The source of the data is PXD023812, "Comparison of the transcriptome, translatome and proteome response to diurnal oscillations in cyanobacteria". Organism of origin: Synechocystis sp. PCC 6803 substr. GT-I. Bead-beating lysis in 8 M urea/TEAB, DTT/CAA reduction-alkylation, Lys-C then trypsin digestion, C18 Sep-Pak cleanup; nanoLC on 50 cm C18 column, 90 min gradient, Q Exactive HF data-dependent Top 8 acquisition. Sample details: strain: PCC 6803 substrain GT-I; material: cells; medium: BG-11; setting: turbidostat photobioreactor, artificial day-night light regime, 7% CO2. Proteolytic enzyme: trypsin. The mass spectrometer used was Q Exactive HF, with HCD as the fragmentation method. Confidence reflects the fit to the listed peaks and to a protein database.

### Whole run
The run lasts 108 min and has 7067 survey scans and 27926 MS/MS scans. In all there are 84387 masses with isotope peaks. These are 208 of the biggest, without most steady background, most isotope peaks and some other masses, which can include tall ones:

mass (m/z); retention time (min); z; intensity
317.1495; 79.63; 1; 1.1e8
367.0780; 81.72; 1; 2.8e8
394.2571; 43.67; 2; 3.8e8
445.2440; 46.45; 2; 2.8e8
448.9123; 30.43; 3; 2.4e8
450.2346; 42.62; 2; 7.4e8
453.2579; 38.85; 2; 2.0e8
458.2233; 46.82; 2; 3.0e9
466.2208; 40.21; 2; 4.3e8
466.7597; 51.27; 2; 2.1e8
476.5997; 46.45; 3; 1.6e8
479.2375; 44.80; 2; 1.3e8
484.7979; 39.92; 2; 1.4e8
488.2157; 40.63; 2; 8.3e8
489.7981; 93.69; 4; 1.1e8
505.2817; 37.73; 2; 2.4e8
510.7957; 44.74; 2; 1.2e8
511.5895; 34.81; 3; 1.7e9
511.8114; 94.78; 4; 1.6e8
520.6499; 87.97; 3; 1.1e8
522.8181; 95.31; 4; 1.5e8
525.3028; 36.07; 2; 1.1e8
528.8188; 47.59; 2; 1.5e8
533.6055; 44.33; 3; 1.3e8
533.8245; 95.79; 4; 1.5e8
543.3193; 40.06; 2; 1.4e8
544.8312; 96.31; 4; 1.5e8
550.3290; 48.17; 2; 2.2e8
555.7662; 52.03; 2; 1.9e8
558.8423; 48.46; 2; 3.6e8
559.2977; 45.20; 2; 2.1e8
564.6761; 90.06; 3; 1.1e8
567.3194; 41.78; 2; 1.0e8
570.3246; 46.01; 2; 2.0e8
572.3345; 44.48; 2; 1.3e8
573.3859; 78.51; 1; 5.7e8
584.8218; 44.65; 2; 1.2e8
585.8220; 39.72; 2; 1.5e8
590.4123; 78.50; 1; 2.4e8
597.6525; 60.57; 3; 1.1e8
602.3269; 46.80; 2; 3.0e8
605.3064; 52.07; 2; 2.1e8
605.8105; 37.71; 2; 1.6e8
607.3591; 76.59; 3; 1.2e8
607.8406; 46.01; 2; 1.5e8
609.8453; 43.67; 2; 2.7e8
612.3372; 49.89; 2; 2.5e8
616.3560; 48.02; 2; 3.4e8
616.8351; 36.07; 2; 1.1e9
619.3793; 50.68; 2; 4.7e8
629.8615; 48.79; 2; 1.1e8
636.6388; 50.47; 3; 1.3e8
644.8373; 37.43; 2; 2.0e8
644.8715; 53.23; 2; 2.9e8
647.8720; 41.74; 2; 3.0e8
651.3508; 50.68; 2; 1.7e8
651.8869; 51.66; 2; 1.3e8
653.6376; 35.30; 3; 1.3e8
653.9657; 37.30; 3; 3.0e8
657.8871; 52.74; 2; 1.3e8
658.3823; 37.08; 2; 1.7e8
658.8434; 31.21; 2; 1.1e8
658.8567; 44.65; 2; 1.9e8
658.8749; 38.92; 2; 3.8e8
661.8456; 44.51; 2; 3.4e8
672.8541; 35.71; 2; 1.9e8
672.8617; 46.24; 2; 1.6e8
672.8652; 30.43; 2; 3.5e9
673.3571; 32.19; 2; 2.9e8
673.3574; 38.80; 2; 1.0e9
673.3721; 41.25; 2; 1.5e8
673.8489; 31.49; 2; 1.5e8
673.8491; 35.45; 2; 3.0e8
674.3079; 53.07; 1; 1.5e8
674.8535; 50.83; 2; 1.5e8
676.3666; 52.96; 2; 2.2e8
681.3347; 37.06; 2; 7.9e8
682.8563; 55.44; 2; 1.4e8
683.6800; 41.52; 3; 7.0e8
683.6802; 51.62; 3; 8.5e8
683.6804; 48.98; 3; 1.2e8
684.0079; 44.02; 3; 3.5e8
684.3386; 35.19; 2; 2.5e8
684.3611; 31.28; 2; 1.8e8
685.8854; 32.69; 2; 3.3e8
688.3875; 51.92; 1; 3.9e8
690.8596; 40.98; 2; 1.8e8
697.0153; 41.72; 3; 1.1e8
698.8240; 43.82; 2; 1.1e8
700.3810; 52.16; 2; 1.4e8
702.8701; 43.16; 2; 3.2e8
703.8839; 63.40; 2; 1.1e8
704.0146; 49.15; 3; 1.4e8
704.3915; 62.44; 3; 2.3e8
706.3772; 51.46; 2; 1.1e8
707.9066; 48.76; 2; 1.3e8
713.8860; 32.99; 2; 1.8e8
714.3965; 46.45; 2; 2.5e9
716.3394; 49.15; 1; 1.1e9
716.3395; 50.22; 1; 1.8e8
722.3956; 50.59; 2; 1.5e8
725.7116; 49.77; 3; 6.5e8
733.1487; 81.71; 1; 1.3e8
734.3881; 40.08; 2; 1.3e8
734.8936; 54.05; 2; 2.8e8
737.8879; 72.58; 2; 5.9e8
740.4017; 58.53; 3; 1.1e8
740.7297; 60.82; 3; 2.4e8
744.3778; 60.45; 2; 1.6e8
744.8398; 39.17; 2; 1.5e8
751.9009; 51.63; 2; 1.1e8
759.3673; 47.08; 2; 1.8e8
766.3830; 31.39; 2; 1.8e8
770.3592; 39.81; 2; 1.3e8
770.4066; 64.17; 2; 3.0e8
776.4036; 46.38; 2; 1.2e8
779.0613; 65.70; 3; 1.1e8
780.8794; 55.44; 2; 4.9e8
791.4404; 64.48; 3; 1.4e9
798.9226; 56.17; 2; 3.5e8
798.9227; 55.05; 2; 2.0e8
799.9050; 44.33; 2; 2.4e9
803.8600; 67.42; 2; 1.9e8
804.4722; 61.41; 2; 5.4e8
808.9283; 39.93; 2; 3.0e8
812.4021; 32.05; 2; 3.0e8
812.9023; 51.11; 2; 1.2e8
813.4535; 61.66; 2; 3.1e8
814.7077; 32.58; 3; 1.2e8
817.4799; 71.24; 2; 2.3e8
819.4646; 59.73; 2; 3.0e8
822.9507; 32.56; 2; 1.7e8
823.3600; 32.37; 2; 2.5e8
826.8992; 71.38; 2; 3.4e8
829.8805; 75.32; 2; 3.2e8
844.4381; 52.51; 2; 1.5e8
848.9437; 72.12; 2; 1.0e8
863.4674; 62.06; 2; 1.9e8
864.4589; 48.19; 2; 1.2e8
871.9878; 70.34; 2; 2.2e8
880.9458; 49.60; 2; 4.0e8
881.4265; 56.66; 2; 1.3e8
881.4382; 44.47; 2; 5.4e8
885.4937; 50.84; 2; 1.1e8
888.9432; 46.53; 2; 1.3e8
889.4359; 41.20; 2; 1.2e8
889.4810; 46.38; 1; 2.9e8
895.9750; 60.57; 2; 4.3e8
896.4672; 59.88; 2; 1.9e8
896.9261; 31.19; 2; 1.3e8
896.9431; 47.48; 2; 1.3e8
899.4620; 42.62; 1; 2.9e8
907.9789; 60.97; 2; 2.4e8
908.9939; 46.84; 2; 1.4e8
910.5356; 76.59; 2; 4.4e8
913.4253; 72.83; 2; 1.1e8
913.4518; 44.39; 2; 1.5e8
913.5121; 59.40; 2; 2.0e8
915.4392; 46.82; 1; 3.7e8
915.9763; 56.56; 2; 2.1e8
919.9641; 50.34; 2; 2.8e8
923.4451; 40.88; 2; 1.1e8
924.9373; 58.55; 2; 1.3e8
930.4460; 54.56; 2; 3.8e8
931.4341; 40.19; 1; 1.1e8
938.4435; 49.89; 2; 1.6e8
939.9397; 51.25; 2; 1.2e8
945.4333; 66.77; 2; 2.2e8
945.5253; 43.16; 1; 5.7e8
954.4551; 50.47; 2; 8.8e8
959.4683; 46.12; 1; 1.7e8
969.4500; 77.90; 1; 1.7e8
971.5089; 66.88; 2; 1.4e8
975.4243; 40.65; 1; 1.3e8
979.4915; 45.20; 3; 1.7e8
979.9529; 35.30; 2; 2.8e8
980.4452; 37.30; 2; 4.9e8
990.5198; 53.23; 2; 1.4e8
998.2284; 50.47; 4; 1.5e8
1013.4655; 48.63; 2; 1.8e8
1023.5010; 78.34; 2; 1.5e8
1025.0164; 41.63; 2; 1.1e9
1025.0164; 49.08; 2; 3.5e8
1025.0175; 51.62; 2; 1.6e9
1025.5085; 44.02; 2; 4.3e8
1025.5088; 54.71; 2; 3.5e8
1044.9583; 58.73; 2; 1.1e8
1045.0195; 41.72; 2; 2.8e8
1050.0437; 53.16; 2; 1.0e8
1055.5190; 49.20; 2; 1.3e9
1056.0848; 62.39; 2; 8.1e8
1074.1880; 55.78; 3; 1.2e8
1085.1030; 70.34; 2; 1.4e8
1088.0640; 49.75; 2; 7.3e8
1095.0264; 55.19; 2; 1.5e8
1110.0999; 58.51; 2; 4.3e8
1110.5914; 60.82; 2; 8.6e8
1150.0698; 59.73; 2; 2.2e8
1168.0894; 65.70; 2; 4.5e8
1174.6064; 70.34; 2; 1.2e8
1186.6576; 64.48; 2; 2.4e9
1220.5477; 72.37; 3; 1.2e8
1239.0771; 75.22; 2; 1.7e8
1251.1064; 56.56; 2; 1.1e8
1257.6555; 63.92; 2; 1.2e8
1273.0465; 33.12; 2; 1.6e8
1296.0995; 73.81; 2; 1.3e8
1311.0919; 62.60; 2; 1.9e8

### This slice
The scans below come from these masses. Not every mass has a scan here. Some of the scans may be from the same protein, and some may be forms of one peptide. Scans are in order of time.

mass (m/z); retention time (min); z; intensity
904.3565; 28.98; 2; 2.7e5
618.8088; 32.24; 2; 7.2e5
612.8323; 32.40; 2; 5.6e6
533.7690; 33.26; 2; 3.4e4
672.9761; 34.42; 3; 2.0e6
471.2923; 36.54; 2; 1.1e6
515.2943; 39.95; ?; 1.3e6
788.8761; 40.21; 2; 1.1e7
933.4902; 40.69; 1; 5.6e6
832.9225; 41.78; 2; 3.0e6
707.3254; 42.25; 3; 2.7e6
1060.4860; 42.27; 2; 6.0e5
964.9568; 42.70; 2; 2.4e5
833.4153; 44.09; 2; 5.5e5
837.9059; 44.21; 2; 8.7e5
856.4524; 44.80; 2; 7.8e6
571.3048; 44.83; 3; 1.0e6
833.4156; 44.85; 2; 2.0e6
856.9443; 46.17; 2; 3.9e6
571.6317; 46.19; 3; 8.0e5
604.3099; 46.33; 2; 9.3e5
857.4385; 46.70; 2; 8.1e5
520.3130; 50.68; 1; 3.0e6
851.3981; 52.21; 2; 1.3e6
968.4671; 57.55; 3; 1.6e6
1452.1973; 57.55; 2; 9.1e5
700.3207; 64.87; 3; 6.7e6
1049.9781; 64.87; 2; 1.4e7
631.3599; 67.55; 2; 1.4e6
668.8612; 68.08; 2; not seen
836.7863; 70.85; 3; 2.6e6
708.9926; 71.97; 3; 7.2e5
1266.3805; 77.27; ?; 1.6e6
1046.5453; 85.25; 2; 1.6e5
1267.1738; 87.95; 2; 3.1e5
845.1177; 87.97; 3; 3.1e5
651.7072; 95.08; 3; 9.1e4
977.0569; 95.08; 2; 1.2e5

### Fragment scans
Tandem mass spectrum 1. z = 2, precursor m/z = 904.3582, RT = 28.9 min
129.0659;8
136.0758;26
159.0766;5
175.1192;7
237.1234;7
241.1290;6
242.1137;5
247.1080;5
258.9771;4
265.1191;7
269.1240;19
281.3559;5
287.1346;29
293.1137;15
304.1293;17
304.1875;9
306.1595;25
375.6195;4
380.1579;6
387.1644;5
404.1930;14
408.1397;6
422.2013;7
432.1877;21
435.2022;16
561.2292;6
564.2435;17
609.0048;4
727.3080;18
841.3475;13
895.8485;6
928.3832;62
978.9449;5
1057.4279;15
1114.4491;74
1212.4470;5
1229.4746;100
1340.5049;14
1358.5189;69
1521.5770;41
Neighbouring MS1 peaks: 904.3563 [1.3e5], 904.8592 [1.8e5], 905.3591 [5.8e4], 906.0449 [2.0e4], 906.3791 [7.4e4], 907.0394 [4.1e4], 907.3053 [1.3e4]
Best match: GAGTYEDGESNYEEMR (confidence 0.99)
Peak labels:
129.0659	b2
136.0758	immonium Y
159.0766	internal GT
175.1192	y1
237.1234	internal TY-CO
247.1080	internal TY-H2O
265.1191	internal TY
269.1240	b4-H2O
287.1346	b4
293.1137	internal YE
306.1595	y2
408.1397	internal YED
432.1877	b5-H2O
435.2022	y3
561.2292	b6-H2O
564.2435	y4
727.3080	y5
841.3475	y6
895.8485	prec-NH3²⁺
928.3832	y7
1057.4279	y8
1114.4491	y9
1212.4470	y10-NH3
1229.4746	y10
1340.5049	y11-H2O
1358.5189	y11
1521.5770	y12

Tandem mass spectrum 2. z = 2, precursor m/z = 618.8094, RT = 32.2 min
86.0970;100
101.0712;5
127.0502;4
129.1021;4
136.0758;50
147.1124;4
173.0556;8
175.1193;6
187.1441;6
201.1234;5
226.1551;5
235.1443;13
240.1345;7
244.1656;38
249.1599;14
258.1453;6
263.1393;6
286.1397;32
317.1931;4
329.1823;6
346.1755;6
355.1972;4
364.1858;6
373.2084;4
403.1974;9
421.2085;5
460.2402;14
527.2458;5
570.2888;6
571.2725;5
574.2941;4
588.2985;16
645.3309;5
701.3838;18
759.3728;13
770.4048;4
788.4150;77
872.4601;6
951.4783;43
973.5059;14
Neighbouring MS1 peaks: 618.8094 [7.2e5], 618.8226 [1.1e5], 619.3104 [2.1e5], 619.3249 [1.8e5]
Best match: GDLYSIQSEPK (confidence 0.99)
Peak labels:
86.0970	immonium L/I
101.0712	immonium Q
129.1021	y1-H2O
136.0758	immonium Y
147.1124	y1
173.0556	b2
201.1234	internal SI
226.1551	y2-H2O
244.1656	y2
258.1453	a3
286.1397	b3
329.1823	internal SIQ
346.1755	internal LYS-H2O
355.1972	y3-H2O
364.1858	internal LYS
373.2084	y3
460.2402	y4
570.2888	y5-H2O
571.2725	y5-NH3
588.2985	y5
701.3838	y6
759.3728	b7-H2O
770.4048	y7-H2O
788.4150	y7
951.4783	y8

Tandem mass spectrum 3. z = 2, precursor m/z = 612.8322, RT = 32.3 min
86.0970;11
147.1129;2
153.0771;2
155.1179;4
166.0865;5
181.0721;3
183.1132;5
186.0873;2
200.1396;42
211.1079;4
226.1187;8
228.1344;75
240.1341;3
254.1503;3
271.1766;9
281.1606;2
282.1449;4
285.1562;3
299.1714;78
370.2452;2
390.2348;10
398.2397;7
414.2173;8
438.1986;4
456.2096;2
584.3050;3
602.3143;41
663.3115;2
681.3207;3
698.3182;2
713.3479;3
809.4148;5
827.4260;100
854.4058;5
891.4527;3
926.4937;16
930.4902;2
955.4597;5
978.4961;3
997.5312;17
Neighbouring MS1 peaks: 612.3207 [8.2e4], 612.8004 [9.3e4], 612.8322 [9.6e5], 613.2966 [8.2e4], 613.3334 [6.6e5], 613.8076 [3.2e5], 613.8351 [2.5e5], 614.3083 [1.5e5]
Best match: NLAVPQPDGSVK (confidence 0.99)
Peak labels:
86.0970	immonium L/I
147.1129	y1
200.1396	a2
211.1079	b2-NH3
226.1187	internal PQ
228.1344	b2
271.1766	a3
281.1606	b3-H2O
282.1449	b3-NH3
299.1714	b3
370.2452	a4
390.2348	y4
398.2397	b4
414.2173	y8²⁺
438.1986	internal PQPD
456.2096	internal PDGSV
584.3050	y6-H2O
602.3143	y6
713.3479	y7-NH3
809.4148	y8-H2O
827.4260	y8
926.4937	y9
997.5312	y10

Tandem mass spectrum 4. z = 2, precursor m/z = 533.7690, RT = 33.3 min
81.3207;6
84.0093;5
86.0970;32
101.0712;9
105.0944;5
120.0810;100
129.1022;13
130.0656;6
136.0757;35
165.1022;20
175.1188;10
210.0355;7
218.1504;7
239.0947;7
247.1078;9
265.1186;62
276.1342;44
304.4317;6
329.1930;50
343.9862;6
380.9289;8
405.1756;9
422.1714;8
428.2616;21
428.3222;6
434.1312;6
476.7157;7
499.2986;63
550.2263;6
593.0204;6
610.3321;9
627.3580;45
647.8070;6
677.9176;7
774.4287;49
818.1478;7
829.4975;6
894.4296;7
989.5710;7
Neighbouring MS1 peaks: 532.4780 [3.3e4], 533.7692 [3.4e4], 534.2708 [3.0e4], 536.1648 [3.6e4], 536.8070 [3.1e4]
Best match: EYFQAVGPR (confidence 0.99)
Peak labels:
101.0712	immonium Q
120.0810	immonium F
136.0757	immonium Y
175.1188	y1
265.1186	a2
276.1342	internal FQ
329.1930	y3
422.1714	b3-H2O
428.2616	y4
499.2986	y5
550.2263	b4-H2O
610.3321	y6-NH3
627.3580	y6
774.4287	y7

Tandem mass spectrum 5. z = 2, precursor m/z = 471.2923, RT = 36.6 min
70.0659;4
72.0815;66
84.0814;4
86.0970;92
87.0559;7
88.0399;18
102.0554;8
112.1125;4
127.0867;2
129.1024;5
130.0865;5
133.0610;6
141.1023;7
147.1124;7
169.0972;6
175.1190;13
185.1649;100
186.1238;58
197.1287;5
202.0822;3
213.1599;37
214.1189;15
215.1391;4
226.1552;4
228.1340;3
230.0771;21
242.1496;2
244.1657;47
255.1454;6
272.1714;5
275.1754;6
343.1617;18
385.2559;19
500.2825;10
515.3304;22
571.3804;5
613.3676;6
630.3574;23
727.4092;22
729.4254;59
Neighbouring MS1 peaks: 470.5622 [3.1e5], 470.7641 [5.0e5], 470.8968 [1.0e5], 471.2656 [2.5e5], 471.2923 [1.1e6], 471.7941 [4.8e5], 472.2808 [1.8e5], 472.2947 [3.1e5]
Best match: unidentified

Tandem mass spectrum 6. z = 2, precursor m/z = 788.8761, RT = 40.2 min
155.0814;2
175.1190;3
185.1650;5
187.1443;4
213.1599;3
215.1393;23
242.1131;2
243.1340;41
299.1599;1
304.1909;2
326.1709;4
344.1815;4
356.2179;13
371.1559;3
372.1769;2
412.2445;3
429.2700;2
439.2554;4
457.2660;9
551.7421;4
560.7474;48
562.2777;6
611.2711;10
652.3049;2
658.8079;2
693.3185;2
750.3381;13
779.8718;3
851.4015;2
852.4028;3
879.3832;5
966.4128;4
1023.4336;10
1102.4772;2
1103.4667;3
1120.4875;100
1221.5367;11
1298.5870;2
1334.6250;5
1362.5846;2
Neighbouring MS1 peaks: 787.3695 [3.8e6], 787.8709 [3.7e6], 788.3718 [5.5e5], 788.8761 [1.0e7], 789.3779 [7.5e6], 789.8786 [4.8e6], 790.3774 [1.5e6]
Best match: LELTPGSEGMGGC(+57.02)IR (confidence 0.99)
Peak labels:
155.0814	internal PG
175.1190	y1
215.1393	a2
242.1131	internal PGS
243.1340	b2
326.1709	internal ELT-H2O
344.1815	internal ELT
356.2179	b3
371.1559	internal PGSE
429.2700	a4
439.2554	b4-H2O
457.2660	b4
551.7421	y11-H2O²⁺
560.7474	y11²⁺
562.2777	y5
611.2711	y12²⁺
658.8079	y13-H2O²⁺
693.3185	y6
750.3381	y7
779.8718	prec-H2O²⁺
879.3832	y8
966.4128	y9
1023.4336	y10
1102.4772	y11-H2O
1103.4667	y11-NH3
1120.4875	y11
1221.5367	y12
1334.6250	y13

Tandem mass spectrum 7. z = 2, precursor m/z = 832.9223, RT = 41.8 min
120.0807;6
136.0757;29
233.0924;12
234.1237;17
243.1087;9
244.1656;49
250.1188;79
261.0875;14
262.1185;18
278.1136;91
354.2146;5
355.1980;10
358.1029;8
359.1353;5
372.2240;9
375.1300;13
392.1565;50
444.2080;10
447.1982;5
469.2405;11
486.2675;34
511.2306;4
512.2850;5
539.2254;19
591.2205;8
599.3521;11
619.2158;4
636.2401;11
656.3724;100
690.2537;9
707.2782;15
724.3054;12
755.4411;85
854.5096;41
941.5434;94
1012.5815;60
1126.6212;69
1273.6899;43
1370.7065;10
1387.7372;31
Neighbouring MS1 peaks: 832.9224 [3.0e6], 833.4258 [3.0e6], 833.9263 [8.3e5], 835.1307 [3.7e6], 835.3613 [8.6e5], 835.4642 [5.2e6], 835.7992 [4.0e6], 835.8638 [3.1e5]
Best match: NYNFNASVVGINQPK (confidence 0.99)
Peak labels:
120.0807	immonium F
136.0757	immonium Y
234.1237	internal NF-CO
243.1087	internal NQ
244.1656	y2
250.1188	a2
261.0875	b2-NH3
262.1185	internal NF
278.1136	b2
354.2146	y3-H2O
355.1980	y3-NH3
372.2240	y3
375.1300	b3-NH3
392.1565	b3
447.1982	internal NFNA
469.2405	y4-NH3
486.2675	y4
511.2306	a4
539.2254	b4
599.3521	y5
636.2401	b5-NH3
656.3724	y6
707.2782	b6-NH3
724.3054	b6
755.4411	y7
854.5096	y8
941.5434	y9
1012.5815	y10
1126.6212	y11
1273.6899	y12
1370.7065	y13-NH3
1387.7372	y13

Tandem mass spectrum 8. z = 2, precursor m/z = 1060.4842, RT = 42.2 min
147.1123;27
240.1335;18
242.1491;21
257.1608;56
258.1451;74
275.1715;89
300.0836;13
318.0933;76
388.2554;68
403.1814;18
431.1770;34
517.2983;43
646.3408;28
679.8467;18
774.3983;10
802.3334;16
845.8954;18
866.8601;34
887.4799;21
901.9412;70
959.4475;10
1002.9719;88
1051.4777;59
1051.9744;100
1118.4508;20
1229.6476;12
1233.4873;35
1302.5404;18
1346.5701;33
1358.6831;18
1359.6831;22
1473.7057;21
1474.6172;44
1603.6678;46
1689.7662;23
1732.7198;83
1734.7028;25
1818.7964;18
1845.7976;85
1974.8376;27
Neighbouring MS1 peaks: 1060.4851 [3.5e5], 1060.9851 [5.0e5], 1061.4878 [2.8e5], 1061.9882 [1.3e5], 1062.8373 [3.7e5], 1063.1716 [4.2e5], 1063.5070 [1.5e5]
Best match: N(+0.98)SDISEDEARDLQEEIQK (confidence 0.99)
Peak labels:
147.1123	y1
242.1491	internal LQ
257.1608	y2-H2O
258.1451	y2-NH3
275.1715	y2
300.0836	b3-H2O
318.0933	b3
388.2554	y3
403.1814	a4
431.1770	b4
517.2983	y4
646.3408	y5
679.8467	y11²⁺
774.3983	y6
802.3334	b14²⁺
866.8601	b15²⁺
887.4799	y7
901.9412	y15²⁺
959.4475	y16²⁺
1002.9719	y17²⁺
1051.4777	prec-H2O²⁺
1051.9744	prec-NH3²⁺
1118.4508	b10
1229.6476	y10
1233.4873	b11
1346.5701	b12
1358.6831	y11
1359.6831	y11+i
1473.7057	y12
1474.6172	b13
1603.6678	b14
1732.7198	b15
1845.7976	b16

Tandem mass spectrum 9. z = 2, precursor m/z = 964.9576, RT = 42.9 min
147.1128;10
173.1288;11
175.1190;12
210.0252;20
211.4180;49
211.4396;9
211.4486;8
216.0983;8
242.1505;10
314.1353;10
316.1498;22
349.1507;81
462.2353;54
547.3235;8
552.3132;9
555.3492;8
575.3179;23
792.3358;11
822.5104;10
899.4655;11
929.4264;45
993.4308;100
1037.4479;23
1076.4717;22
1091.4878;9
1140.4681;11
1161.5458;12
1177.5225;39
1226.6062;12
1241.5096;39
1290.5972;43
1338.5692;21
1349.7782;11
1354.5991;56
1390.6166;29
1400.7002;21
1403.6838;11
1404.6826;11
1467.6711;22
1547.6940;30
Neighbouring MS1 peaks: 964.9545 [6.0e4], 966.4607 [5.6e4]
Best match: GYQLILTM(+15.99)PETM(+15.99)SQER (confidence 0.90)
Peak labels:
175.1190	y1
216.0983	internal SQ
242.1505	internal QL
349.1507	b3
462.2353	b4
547.3235	a5
575.3179	b5
929.4264	y8-CH4SO
993.4308	y8
1076.4717	y9-CH4SO
1140.4681	y9
1177.5225	y10-CH4SO
1241.5096	y10
1290.5972	y11-CH4SO
1354.5991	y11
1403.6838	y12-CH4SO
1404.6826	y12-CH4SO+i
1467.6711	y12

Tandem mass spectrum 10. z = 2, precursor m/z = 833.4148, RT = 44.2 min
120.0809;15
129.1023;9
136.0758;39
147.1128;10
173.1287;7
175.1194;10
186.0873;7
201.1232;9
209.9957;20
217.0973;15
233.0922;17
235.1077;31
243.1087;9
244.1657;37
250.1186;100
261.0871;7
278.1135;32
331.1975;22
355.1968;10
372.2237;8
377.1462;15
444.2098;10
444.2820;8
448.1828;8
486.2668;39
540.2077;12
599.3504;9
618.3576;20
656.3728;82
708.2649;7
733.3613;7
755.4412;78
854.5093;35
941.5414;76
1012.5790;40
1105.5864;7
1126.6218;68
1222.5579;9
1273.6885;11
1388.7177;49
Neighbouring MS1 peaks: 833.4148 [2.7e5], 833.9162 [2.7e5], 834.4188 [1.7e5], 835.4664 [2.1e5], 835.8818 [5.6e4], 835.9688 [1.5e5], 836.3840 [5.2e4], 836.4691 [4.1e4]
Against scan 7, the neutral mass is about 0.99 Da heavier. The peaks in common include scan 7's y5, y6, y7, y8, y9, y10, y11 and y12. Moved by the same mass: scan 7's b4 to 540.2077, y13 to 1388.7177.
Best match: NYN(+0.98)FNASVVGINQPK (confidence 0.99)
Peak labels:
120.0809	immonium F
129.1023	y1-H2O
136.0758	immonium Y
147.1128	y1
186.0873	internal NA
243.1087	internal NQ
244.1657	y2
250.1186	a2
261.0871	b2-NH3
278.1135	b2
355.1968	y3-NH3
372.2237	y3
377.1462	internal N(+0.98)FN
448.1828	internal N(+0.98)FNA
486.2668	y4
540.2077	b4
599.3504	y5
656.3728	y6
708.2649	b6-NH3
755.4412	y7
854.5093	y8
941.5414	y9
1012.5790	y10
1126.6218	y11
1273.6885	y12
1388.7177	y13

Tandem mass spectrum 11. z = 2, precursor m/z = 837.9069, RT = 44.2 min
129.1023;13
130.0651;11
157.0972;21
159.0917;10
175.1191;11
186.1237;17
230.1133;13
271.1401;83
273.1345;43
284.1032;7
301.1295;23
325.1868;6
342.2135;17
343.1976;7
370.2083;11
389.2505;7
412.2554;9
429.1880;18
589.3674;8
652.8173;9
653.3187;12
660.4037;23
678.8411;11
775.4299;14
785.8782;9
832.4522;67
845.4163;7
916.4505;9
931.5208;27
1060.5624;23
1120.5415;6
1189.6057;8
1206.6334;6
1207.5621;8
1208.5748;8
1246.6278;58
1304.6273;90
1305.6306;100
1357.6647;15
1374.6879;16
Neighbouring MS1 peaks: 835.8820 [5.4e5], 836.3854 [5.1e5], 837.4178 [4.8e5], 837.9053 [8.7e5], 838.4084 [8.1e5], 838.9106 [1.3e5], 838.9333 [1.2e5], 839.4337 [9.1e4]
Best match: NWQGEEVGN(+0.98)ASLTLR (confidence 0.99)
Peak labels:
129.1023	internal VG-CO
157.0972	internal VG
159.0917	immonium W
175.1191	y1
273.1345	a2
284.1032	b2-NH3
301.1295	b2
389.2505	y3
429.1880	b3
589.3674	y5
660.4037	y6
678.8411	y13-H2O²⁺
775.4299	y7
832.4522	y8
931.5208	y9
1060.5624	y10
1189.6057	y11
1246.6278	y12
1357.6647	y13-NH3
1374.6879	y13

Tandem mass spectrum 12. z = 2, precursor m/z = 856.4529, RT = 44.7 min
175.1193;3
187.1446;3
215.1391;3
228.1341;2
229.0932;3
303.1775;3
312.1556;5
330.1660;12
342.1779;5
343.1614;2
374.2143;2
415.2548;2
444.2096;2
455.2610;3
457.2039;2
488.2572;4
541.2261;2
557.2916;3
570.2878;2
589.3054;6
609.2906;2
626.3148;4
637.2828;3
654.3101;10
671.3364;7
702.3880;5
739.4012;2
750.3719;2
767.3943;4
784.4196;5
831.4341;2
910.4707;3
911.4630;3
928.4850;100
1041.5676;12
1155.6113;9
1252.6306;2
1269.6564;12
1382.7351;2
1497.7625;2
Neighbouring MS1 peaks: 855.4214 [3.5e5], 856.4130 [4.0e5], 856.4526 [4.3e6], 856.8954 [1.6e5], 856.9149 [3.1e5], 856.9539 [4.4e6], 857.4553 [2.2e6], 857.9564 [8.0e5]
Best match: ITDLNNLPELTNAQR (confidence 0.99)
Peak labels:
175.1193	y1
187.1446	a2
215.1391	b2
228.1341	internal LN
229.0932	internal NN
303.1775	y2
312.1556	b3-H2O
330.1660	b3
342.1779	internal LNN
343.1614	internal DLN
374.2143	y3
444.2096	internal TDLN
455.2610	internal LNNL
457.2039	internal DLNN
488.2572	y4
557.2916	b5
589.3054	y5
626.3148	internal PELTNA
654.3101	b6-NH3
671.3364	b6
702.3880	y6
767.3943	b7-NH3
784.4196	b7
831.4341	y7
910.4707	y8-H2O
911.4630	y8-NH3
928.4850	y8
1041.5676	y9
1155.6113	y10
1252.6306	y11-NH3
1269.6564	y11
1382.7351	y12
1497.7625	y13

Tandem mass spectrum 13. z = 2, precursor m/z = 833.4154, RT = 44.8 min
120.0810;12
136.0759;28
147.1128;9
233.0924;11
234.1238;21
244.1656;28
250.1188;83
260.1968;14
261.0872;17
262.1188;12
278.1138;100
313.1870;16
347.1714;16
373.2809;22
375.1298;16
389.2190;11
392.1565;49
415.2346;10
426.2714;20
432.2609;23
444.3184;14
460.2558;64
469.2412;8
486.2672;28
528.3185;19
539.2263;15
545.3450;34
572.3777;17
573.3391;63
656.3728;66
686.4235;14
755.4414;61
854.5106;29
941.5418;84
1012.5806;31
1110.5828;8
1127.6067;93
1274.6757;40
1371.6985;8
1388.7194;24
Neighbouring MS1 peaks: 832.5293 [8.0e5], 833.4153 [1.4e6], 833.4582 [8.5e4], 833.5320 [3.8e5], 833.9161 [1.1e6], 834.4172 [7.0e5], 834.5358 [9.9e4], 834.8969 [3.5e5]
The same precursor as scan 10. A modification may sit on another residue here, which would move the fragments between the two sites. Recurring here: scan 10's y2, y4, y6, y7, y8, y9, y10 and y13.
Best match: NYNFN(+0.98)ASVVGINQPK (confidence 0.99)
Peak labels:
120.0810	immonium F
136.0759	immonium Y
147.1128	y1
234.1238	internal NF-CO
244.1656	y2
250.1188	a2
261.0872	b2-NH3
262.1188	internal NF
278.1138	b2
375.1298	b3-NH3
392.1565	b3
469.2412	y4-NH3
486.2672	y4
539.2263	b4
656.3728	y6
755.4414	y7
854.5106	y8
941.5418	y9
1012.5806	y10
1110.5828	y11-NH3
1127.6067	y11
1274.6757	y12
1371.6985	y13-NH3
1388.7194	y13

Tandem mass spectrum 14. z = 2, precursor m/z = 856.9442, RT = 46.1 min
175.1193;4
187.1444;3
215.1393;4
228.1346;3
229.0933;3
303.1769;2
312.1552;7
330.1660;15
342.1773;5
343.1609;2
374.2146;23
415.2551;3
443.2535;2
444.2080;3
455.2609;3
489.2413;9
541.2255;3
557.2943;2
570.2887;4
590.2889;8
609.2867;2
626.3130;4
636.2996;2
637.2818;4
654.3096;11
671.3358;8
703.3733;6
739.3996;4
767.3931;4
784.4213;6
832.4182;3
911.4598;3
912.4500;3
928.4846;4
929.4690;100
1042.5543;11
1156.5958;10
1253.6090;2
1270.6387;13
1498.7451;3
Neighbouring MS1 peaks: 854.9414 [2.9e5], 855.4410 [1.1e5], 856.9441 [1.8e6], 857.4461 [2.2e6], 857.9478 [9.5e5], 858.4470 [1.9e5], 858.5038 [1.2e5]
Against scan 12, the neutral mass is about 0.98 Da heavier. The peaks in common include scan 12's b2, b3, b5, b6, b7, y1, y2 and y3. Moved by the same mass: that scan's y4 to 489.2413, y5 to 590.2889, y6 to 703.3733, y7 to 832.4182, y8 to 929.4690.
Best match: ITDLNNLPELTN(+0.98)AQR (confidence 0.99)
Peak labels:
175.1193	y1
187.1444	a2
215.1393	b2
228.1346	internal LN
229.0933	internal NN
303.1769	y2
312.1552	b3-H2O
330.1660	b3
342.1773	internal LNN
343.1609	internal DLN
374.2146	y3
415.2551	a4
443.2535	b4
444.2080	internal TDLN
455.2609	internal LNNL
489.2413	y4
557.2943	b5
570.2887	y10-NH3²⁺
590.2889	y5
654.3096	b6-NH3
671.3358	b6
703.3733	y6
767.3931	b7-NH3
784.4213	b7
832.4182	y7
911.4598	y8-H2O
912.4500	y8-NH3
929.4690	y8
1042.5543	y9
1156.5958	y10
1253.6090	y11-NH3
1270.6387	y11
1498.7451	y13

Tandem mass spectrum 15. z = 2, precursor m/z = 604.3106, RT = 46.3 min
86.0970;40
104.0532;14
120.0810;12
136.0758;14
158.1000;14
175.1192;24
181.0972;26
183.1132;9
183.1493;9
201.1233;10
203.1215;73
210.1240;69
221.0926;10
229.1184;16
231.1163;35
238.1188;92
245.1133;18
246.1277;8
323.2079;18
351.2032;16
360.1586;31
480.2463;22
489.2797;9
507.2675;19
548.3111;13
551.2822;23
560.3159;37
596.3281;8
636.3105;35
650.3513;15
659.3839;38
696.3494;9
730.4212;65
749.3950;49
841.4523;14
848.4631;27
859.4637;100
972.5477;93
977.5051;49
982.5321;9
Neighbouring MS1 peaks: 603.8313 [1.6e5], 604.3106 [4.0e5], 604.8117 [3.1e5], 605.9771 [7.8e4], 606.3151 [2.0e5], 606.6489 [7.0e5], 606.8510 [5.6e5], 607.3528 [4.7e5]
Best match: MVEVIEAFNR (confidence 0.99)
Peak labels:
86.0970	immonium L/I
104.0532	immonium M
120.0810	immonium F
175.1192	y1
203.1215	a2
231.1163	b2
360.1586	b3
480.2463	y8-H2O²⁺
507.2675	y4
636.3105	y5
749.3950	y6
848.4631	y7
977.5051	y8

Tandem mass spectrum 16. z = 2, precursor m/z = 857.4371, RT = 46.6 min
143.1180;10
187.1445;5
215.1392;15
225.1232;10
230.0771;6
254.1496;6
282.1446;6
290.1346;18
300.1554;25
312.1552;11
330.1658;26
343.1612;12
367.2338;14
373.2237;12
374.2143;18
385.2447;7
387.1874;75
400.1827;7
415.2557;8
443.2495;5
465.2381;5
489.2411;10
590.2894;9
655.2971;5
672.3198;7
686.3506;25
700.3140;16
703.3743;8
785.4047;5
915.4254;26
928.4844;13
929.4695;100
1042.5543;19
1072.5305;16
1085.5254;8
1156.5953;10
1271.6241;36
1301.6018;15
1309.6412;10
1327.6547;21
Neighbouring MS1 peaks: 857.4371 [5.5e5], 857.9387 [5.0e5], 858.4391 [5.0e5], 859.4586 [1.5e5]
Relative to scan 14, the neutral mass is about 0.99 Da heavier. Recurring here: that scan's b4, y3, y4, y5, y6, y8, y9 and y10. Moved by the same mass: scan 14's b6 to 672.3198, b7 to 785.4047, y11 to 1271.6241.
Best match: ITDLN(+0.98)NLPELTN(+0.98)AQR (confidence 0.95)
Peak labels:
187.1445	a2
215.1392	b2
230.0771	internal N(+0.98)N
312.1552	b3-H2O
330.1658	b3
343.1612	internal LN(+0.98)N
374.2143	y3
415.2557	a4
443.2495	b4
465.2381	y8²⁺
489.2411	y4
590.2894	y5
655.2971	b6-NH3
672.3198	b6
686.3506	y6-NH3
703.3743	y6
785.4047	b7
929.4695	y8
1042.5543	y9
1156.5953	y10
1271.6241	y11

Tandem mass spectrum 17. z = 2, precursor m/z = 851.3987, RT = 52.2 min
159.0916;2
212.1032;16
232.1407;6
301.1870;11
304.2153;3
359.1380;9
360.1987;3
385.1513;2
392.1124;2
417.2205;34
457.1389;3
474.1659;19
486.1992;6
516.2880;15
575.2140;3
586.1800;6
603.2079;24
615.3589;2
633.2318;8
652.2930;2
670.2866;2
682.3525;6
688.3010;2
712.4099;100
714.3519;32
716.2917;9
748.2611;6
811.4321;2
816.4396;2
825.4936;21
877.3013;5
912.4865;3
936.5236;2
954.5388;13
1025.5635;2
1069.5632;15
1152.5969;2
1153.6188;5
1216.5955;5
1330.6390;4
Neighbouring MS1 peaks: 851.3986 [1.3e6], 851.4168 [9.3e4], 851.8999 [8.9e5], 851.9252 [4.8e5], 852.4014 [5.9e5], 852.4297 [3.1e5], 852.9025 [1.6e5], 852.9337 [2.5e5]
Best match: (-17.03)-QYPNM(+15.99)DELPVVGGAGR (confidence 0.99)
Peak labels:
212.1032	internal PN
232.1407	y2
359.1380	internal PNM(+15.99)
360.1987	y4
392.1124	internal M(+15.99)DE
417.2205	y5
474.1659	internal PNM(+15.99)D
486.1992	b4
516.2880	y6
603.2079	internal PNM(+15.99)DE
615.3589	y7
633.2318	b5
682.3525	y14-CH4SO²⁺
712.4099	y8
714.3519	y14²⁺
716.2917	internal PNM(+15.99)DEL
748.2611	b6
825.4936	y9
877.3013	b7
936.5236	y10-H2O
954.5388	y10
1069.5632	y11
1152.5969	y12-CH4SO
1216.5955	y12
1330.6390	y13
Another precursor seems to contribute: WDTFGALTGDQPLPGK, 2+, precursor 851.93. Ions: y3 301.1870, y8 811.4321, y10 1025.5635, y12 1153.6188

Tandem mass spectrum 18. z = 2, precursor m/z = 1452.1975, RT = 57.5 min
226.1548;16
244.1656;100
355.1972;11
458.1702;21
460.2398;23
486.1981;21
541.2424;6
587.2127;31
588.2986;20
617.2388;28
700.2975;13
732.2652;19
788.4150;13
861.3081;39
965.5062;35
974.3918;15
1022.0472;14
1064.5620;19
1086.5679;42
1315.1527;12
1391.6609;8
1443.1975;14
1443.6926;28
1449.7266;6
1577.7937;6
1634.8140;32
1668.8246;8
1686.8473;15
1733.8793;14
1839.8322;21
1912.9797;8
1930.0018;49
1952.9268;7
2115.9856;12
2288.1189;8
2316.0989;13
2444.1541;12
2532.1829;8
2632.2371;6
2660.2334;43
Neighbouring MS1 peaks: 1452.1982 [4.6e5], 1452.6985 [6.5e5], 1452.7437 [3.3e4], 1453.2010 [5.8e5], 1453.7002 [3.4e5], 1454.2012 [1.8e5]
Relative to scan 2, this peptide measures about 1666.78 Da heavier. Recurring here: scan 2's y2, y4, y5 and y7. Shifted by that mass: that scan's b2 to 1839.8322 (b18 here), b3 to 1952.9268 (b19 here).
Best match: (-17.03)-QYPNMDELPVVGGAGRGDLYSIQSEPK (confidence 0.99)
Peak labels:
226.1548	y2-H2O
244.1656	y2
355.1972	y3-H2O
458.1702	internal PNMD
460.2398	y4
486.1981	b4
587.2127	internal PNMDE
588.2986	y5
617.2388	b5
700.2975	internal PNMDEL
732.2652	b6
788.4150	y7
861.3081	b7
965.5062	y19²⁺
974.3918	b8
1022.0472	y20²⁺
1064.5620	y9
1086.5679	y21²⁺
1315.1527	y25²⁺
1443.1975	prec-H2O²⁺
1443.6926	prec-NH3²⁺
1449.7266	y13
1577.7937	y15
1634.8140	y16
1733.8793	y17
1839.8322	b18
1912.9797	y19-NH3
1930.0018	y19
1952.9268	b19
2115.9856	b20
2316.0989	b22
2444.1541	b23
2632.2371	a25
2660.2334	b25

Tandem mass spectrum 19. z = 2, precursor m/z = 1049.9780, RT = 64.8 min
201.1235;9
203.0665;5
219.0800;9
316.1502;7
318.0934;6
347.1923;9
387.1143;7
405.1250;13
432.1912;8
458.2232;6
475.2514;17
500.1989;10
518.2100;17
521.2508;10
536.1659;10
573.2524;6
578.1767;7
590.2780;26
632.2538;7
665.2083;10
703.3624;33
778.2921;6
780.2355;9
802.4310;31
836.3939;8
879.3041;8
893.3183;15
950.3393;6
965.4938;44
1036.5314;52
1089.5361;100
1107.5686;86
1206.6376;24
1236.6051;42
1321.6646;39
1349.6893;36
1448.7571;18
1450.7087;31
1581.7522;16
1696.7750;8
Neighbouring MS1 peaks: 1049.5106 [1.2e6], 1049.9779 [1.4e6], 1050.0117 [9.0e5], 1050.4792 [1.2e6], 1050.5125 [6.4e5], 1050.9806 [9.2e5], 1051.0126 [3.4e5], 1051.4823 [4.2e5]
Best match: ISDSDMEDVAAYVLDQAEK (confidence 0.99)
Peak labels:
201.1235	b2
203.0665	internal SD
316.1502	b3
318.0934	internal DSD
347.1923	y3
405.1250	internal SDSD
458.2232	y4-NH3
475.2514	y4
500.1989	b5-H2O
518.2100	b5
573.2524	y5-NH3
590.2780	y5
703.3624	y6
778.2921	b7
802.4310	y7
893.3183	b8
965.4938	y8
1036.5314	y9
1107.5686	y10
1206.6376	y11
1321.6646	y12
1450.7087	y13
1581.7522	y14
1696.7750	y15
Another precursor seems to contribute: SMVNSMVLFPGVSLDMTNR, 2+, precursor 1049.51. Ions: b2 219.0800, b4 432.1912, y4 521.2508, y7 836.3939, y10 1089.5361, y11 1236.6051, y12 1349.6893, y13 1448.7571

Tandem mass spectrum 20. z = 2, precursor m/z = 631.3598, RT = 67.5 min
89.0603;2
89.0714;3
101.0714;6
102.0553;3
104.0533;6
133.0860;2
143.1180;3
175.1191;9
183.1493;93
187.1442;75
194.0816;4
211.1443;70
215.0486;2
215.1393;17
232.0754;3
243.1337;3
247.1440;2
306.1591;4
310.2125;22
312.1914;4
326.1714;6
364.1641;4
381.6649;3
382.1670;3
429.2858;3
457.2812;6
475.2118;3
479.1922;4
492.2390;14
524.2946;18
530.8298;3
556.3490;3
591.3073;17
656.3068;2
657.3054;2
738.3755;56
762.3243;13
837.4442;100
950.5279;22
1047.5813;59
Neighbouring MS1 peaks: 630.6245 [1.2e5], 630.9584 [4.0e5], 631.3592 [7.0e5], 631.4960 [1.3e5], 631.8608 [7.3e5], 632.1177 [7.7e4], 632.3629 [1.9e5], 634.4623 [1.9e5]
Best match: TLPIVFVWMR (confidence 0.99)
Peak labels:
104.0533	immonium M
175.1191	y1
183.1493	internal LP-CO
187.1442	a2
211.1443	internal LP
215.1393	b2
247.1440	internal VF
306.1591	y2
310.2125	internal PIV
312.1914	b3
457.2812	internal PIVF
475.2118	y3-NH3
492.2390	y3
524.2946	y8²⁺
556.3490	internal PIVFV
591.3073	y4
738.3755	y5
837.4442	y6
950.5279	y7
1047.5813	y8
Another precursor seems to contribute: AC(+57.02)PLDVLEMVPWDGC(+57.02)K, 3+, precursor 630.62. Ions: b2 232.0754, y3 364.1641, y4 479.1922, b6 656.3068, y6 762.3243

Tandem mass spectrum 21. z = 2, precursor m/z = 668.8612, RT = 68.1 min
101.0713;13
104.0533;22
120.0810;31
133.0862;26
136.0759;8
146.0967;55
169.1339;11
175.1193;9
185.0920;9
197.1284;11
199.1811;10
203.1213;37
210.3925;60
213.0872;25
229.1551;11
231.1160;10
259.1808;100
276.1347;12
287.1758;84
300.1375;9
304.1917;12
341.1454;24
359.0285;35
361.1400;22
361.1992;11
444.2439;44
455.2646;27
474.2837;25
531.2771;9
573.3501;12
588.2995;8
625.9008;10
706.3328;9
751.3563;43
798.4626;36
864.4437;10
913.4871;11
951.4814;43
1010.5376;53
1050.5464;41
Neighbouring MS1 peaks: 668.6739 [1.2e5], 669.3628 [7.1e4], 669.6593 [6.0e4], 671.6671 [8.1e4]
Best match: (+26.02)-IFVSIYGSPEAK (confidence 0.75); another sequence or form (confidence 0.25)
Peak labels:
120.0810	immonium F
136.0759	immonium Y
185.0920	internal SP
259.1808	a2
287.1758	b2
444.2439	y4
455.2646	b4-H2O
531.2771	y5
588.2995	y6
751.3563	y7
864.4437	y8
951.4814	y9
1050.5464	y10

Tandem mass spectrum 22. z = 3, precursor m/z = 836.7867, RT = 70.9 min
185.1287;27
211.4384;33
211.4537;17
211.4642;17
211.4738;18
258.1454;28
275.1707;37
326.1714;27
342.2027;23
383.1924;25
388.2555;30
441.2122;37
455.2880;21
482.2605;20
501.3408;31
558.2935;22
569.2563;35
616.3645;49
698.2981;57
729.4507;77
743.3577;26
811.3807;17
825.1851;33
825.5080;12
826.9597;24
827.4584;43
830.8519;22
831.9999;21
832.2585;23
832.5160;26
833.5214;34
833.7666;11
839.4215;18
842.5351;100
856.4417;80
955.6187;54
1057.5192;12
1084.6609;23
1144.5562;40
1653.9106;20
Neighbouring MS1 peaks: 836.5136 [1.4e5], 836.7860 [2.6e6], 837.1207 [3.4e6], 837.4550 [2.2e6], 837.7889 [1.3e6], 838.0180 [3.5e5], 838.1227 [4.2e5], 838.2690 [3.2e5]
Best match: AIESVENLPLDDQEILLDIIQK (confidence 0.99)
Peak labels:
185.1287	b2
258.1454	y2-NH3
275.1707	y2
326.1714	internal PLD
342.2027	internal LLD
383.1924	b4-H2O
388.2555	y3
455.2880	internal ILLD
482.2605	b5-H2O
501.3408	y4
569.2563	internal PLDDQ
616.3645	y5
698.2981	internal PLDDQE
729.4507	y6
743.3577	b7
825.5080	y7-NH3
826.9597	y14²⁺
827.4584	y14²⁺+i
839.4215	b8-NH3
842.5351	y7
856.4417	b8
955.6187	y8
1084.6609	y9

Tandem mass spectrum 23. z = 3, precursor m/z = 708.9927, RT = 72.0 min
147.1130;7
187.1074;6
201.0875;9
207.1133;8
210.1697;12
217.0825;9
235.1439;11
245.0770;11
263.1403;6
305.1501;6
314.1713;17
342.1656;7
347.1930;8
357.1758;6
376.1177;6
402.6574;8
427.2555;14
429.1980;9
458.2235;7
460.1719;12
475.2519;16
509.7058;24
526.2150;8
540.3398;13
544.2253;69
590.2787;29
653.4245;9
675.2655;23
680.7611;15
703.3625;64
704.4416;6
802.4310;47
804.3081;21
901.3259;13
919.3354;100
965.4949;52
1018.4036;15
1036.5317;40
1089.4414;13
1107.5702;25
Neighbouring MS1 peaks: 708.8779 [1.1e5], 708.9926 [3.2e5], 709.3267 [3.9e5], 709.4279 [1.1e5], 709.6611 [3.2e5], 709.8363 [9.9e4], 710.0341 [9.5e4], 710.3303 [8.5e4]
Relative to scan 19, this peptide measures about 26.01 Da heavier. The peaks in common include that scan's y3, y4, y5, y6, y7, y8, y9 and y10. Moved by the same mass: that scan's b3 to 342.1656, b5 to 544.2253, b7 to 804.3081, b8 to 919.3354.
Best match: (+26.02)-ISDSDMEDVAAYVLDQAEK (confidence 0.85); another sequence or form (confidence 0.15)
Peak labels:
147.1130	y1
201.0875	internal AE
217.0825	internal ED-CO
235.1439	internal YV-CO
245.0770	internal ED
263.1403	internal YV
314.1713	a3
342.1656	b3
347.1930	y3
357.1758	internal LDQ
376.1177	internal DME
429.1980	b4
458.2235	y4-NH3
475.2519	y4
526.2150	b5-H2O
544.2253	b5
590.2787	y5
675.2655	b6
703.3625	y6
802.4310	y7
804.3081	b7
901.3259	b8-H2O
919.3354	b8
965.4949	y8
1018.4036	b9
1036.5317	y9
1089.4414	b10
1107.5702	y10

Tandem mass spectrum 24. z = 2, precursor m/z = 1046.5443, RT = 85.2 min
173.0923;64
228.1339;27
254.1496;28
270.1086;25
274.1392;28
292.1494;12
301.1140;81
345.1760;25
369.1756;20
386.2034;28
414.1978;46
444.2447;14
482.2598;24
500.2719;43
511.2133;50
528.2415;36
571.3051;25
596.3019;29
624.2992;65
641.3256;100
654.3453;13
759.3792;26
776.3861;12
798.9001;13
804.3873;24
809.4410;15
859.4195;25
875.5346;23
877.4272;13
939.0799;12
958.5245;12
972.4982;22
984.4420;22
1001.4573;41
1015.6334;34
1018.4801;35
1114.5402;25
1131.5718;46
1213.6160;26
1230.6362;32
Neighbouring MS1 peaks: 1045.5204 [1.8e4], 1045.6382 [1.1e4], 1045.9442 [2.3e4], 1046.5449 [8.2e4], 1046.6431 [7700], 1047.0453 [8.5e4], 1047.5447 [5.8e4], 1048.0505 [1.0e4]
Best match: ADNLNIYDVLVADTIVATAT (confidence 0.90)
Peak labels:
173.0923	y2-H2O
228.1339	internal NL
274.1392	y3-H2O
292.1494	y3
301.1140	b3
345.1760	y4-H2O
386.2034	a4
414.1978	b4
444.2447	y5-H2O
511.2133	b5-NH3
528.2415	b5
624.2992	b6-NH3
641.3256	b6
804.3873	b7
1001.4573	b9-NH3
1018.4801	b9
1114.5402	b10-NH3
1131.5718	b10
1213.6160	b11-NH3
1230.6362	b11

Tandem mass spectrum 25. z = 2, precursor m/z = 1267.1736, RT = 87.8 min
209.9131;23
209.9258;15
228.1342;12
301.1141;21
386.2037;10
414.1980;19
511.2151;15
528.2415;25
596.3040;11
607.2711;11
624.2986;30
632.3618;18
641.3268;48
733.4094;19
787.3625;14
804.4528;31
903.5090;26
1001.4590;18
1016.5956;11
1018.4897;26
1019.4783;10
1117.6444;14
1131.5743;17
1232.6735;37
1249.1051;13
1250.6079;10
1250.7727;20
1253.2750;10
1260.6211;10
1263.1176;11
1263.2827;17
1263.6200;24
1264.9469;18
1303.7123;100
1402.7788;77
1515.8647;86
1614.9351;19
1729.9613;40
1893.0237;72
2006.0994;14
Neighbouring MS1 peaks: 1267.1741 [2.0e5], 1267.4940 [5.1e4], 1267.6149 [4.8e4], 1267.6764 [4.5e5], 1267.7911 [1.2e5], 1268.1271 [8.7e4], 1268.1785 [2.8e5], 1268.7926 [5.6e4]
Against scan 24, this peptide measures about 441.26 Da heavier. The peaks in common include that scan's b3, b4, b5, b6, b9 and b10. Moved by the same mass: scan 24's y3 to 733.4094 (y7 here).
Best match: ADNLNIYDVLVADTIVATATALEK (confidence 0.99)
Peak labels:
228.1342	internal NL
301.1141	b3
386.2037	a4
414.1980	b4
511.2151	b5-NH3
528.2415	b5
624.2986	b6-NH3
632.3618	y6
641.3268	b6
733.4094	y7
787.3625	b7-NH3
804.4528	y8
903.5090	y9
1001.4590	b9-NH3
1016.5956	y10
1018.4897	b9
1117.6444	y11
1131.5743	b10
1232.6735	y12
1303.7123	y13
1402.7788	y14
1515.8647	y15
1614.9351	y16
1729.9613	y17
1893.0237	y18
2006.0994	y19

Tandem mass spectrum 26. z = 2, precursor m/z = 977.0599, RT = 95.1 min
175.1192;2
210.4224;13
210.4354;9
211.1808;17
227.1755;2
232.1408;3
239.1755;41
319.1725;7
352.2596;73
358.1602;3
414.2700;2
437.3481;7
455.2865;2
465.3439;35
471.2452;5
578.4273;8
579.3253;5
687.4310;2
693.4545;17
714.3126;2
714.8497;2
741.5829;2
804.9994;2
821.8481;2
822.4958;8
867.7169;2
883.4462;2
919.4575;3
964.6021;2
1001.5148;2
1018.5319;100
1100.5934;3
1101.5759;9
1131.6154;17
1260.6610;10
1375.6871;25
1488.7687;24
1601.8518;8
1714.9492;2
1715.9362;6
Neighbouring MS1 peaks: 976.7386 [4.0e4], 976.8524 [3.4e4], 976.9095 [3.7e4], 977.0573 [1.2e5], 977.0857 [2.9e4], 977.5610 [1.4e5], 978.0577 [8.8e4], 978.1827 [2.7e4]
Best match: (+26.02)-VLLILDEIPENVFLSGR (confidence 0.90)
Peak labels:
175.1192	y1
211.1808	a2
227.1755	internal LL
232.1408	y2
239.1755	b2
319.1725	y3
352.2596	b3
358.1602	internal LDE
437.3481	a4
455.2865	internal LILD
465.3439	b4
471.2452	internal ILDE
578.4273	b5
579.3253	y5
693.4545	b6
822.4958	b7
1001.5148	y9-NH3
1018.5319	y9
1131.6154	y10
1260.6610	y11
1375.6871	y12
1488.7687	y13
1601.8518	y14
1714.9492	y15

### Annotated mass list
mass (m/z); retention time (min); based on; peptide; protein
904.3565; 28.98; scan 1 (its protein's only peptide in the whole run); GAGTYEDGESNYEEMR; slr0989 (rests on one peptide)
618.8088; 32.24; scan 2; GDLYSIQSEPK; Sll1785 protein (P73600)
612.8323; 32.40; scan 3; NLAVPQPDGSVK; Slr0013 protein (Q55671)
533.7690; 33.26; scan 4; EYFQAVGPR; Sll1785 protein (P73600)
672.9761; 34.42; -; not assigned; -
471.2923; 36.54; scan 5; not assigned; -
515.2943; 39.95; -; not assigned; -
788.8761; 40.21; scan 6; LELTPGSEGMGGC(+57.02)IR; cysK
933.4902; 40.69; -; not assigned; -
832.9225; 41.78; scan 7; NYNFNASVVGINQPK; Slr0013 protein (Q55671)
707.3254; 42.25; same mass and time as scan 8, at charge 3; N(+0.98)SDISEDEARDLQEEIQK; frr
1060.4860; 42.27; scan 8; N(+0.98)SDISEDEARDLQEEIQK; frr
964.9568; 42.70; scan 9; GYQLILTM(+15.99)PETM(+15.99)SQER; cysK
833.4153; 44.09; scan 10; NYN(+0.98)FNASVVGINQPK; Slr0013 protein (Q55671)
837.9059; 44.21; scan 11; NWQGEEVGN(+0.98)ASLTLR; rplD
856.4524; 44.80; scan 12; ITDLNNLPELTNAQR; Sll1785 protein (P73600)
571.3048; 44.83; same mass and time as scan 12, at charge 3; ITDLNNLPELTNAQR; Sll1785 protein (P73600)
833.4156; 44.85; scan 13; NYNFN(+0.98)ASVVGINQPK; Slr0013 protein (Q55671)
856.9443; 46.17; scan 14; ITDLNNLPELTN(+0.98)AQR; Sll1785 protein (P73600)
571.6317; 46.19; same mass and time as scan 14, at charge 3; ITDLNNLPELTN(+0.98)AQR; Sll1785 protein (P73600)
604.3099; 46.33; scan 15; MVEVIEAFNR; Sll1785 protein (P73600)
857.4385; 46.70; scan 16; ITDLN(+0.98)NLPELTN(+0.98)AQR; Sll1785 protein (P73600)
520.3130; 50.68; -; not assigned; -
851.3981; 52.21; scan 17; (-17.03)-QYPNM(+15.99)DELPVVGGAGR; Sll1785 protein (P73600)
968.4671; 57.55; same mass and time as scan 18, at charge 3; (-17.03)-QYPNMDELPVVGGAGRGDLYSIQSEPK; Sll1785 protein (P73600)
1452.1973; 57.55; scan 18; (-17.03)-QYPNMDELPVVGGAGRGDLYSIQSEPK; Sll1785 protein (P73600)
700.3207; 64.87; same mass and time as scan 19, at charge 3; ISDSDMEDVAAYVLDQAEK; petJ
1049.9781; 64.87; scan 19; ISDSDMEDVAAYVLDQAEK; petJ
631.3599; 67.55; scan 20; TLPIVFVWMR; Sll1785 protein (P73600)
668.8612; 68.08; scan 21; (+26.02)-IFVSIYGSPEAK (uncertain); rbfA, if the peptide is right
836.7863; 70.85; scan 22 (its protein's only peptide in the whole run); AIESVENLPLDDQEILLDIIQK; Ssl2920 protein (P72995) (rests on one peptide)
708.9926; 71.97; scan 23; (+26.02)-ISDSDMEDVAAYVLDQAEK; petJ
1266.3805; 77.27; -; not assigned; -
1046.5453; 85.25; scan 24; ADNLNIYDVLVADTIVATAT; rplD
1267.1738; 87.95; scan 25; ADNLNIYDVLVADTIVATATALEK; rplD
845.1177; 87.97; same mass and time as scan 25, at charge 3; ADNLNIYDVLVADTIVATATALEK; rplD
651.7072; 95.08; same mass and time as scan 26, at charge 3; (+26.02)-VLLILDEIPENVFLSGR; rplD
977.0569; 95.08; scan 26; (+26.02)-VLLILDEIPENVFLSGR; rplD

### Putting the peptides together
- Scans 2, 4, 12, 14, 15, 16, 17, 18 and 20: 7 peptides of Sll1785 protein (sll1785, P73600). These scans cover residues 112-138, 158-167, 183-206 and 251-260 of its 268 residues.
- Scans 3, 7, 10 and 13: 2 peptides of Slr0013 protein (slr0013, Q55671). These scans cover residues 101-112 and 161-175 of its 175 residues.
- Scans 6 and 9: 2 peptides of Cysteine synthase (cysK, P73410). These scans cover residues 90-105 and 116-130 of its 312 residues.
- Scans 11, 24, 25 and 26: 4 peptides of Large ribosomal subunit protein uL4 (rplD, P73319). These scans cover residues 8-22, 154-170 and 180-203 of its 210 residues.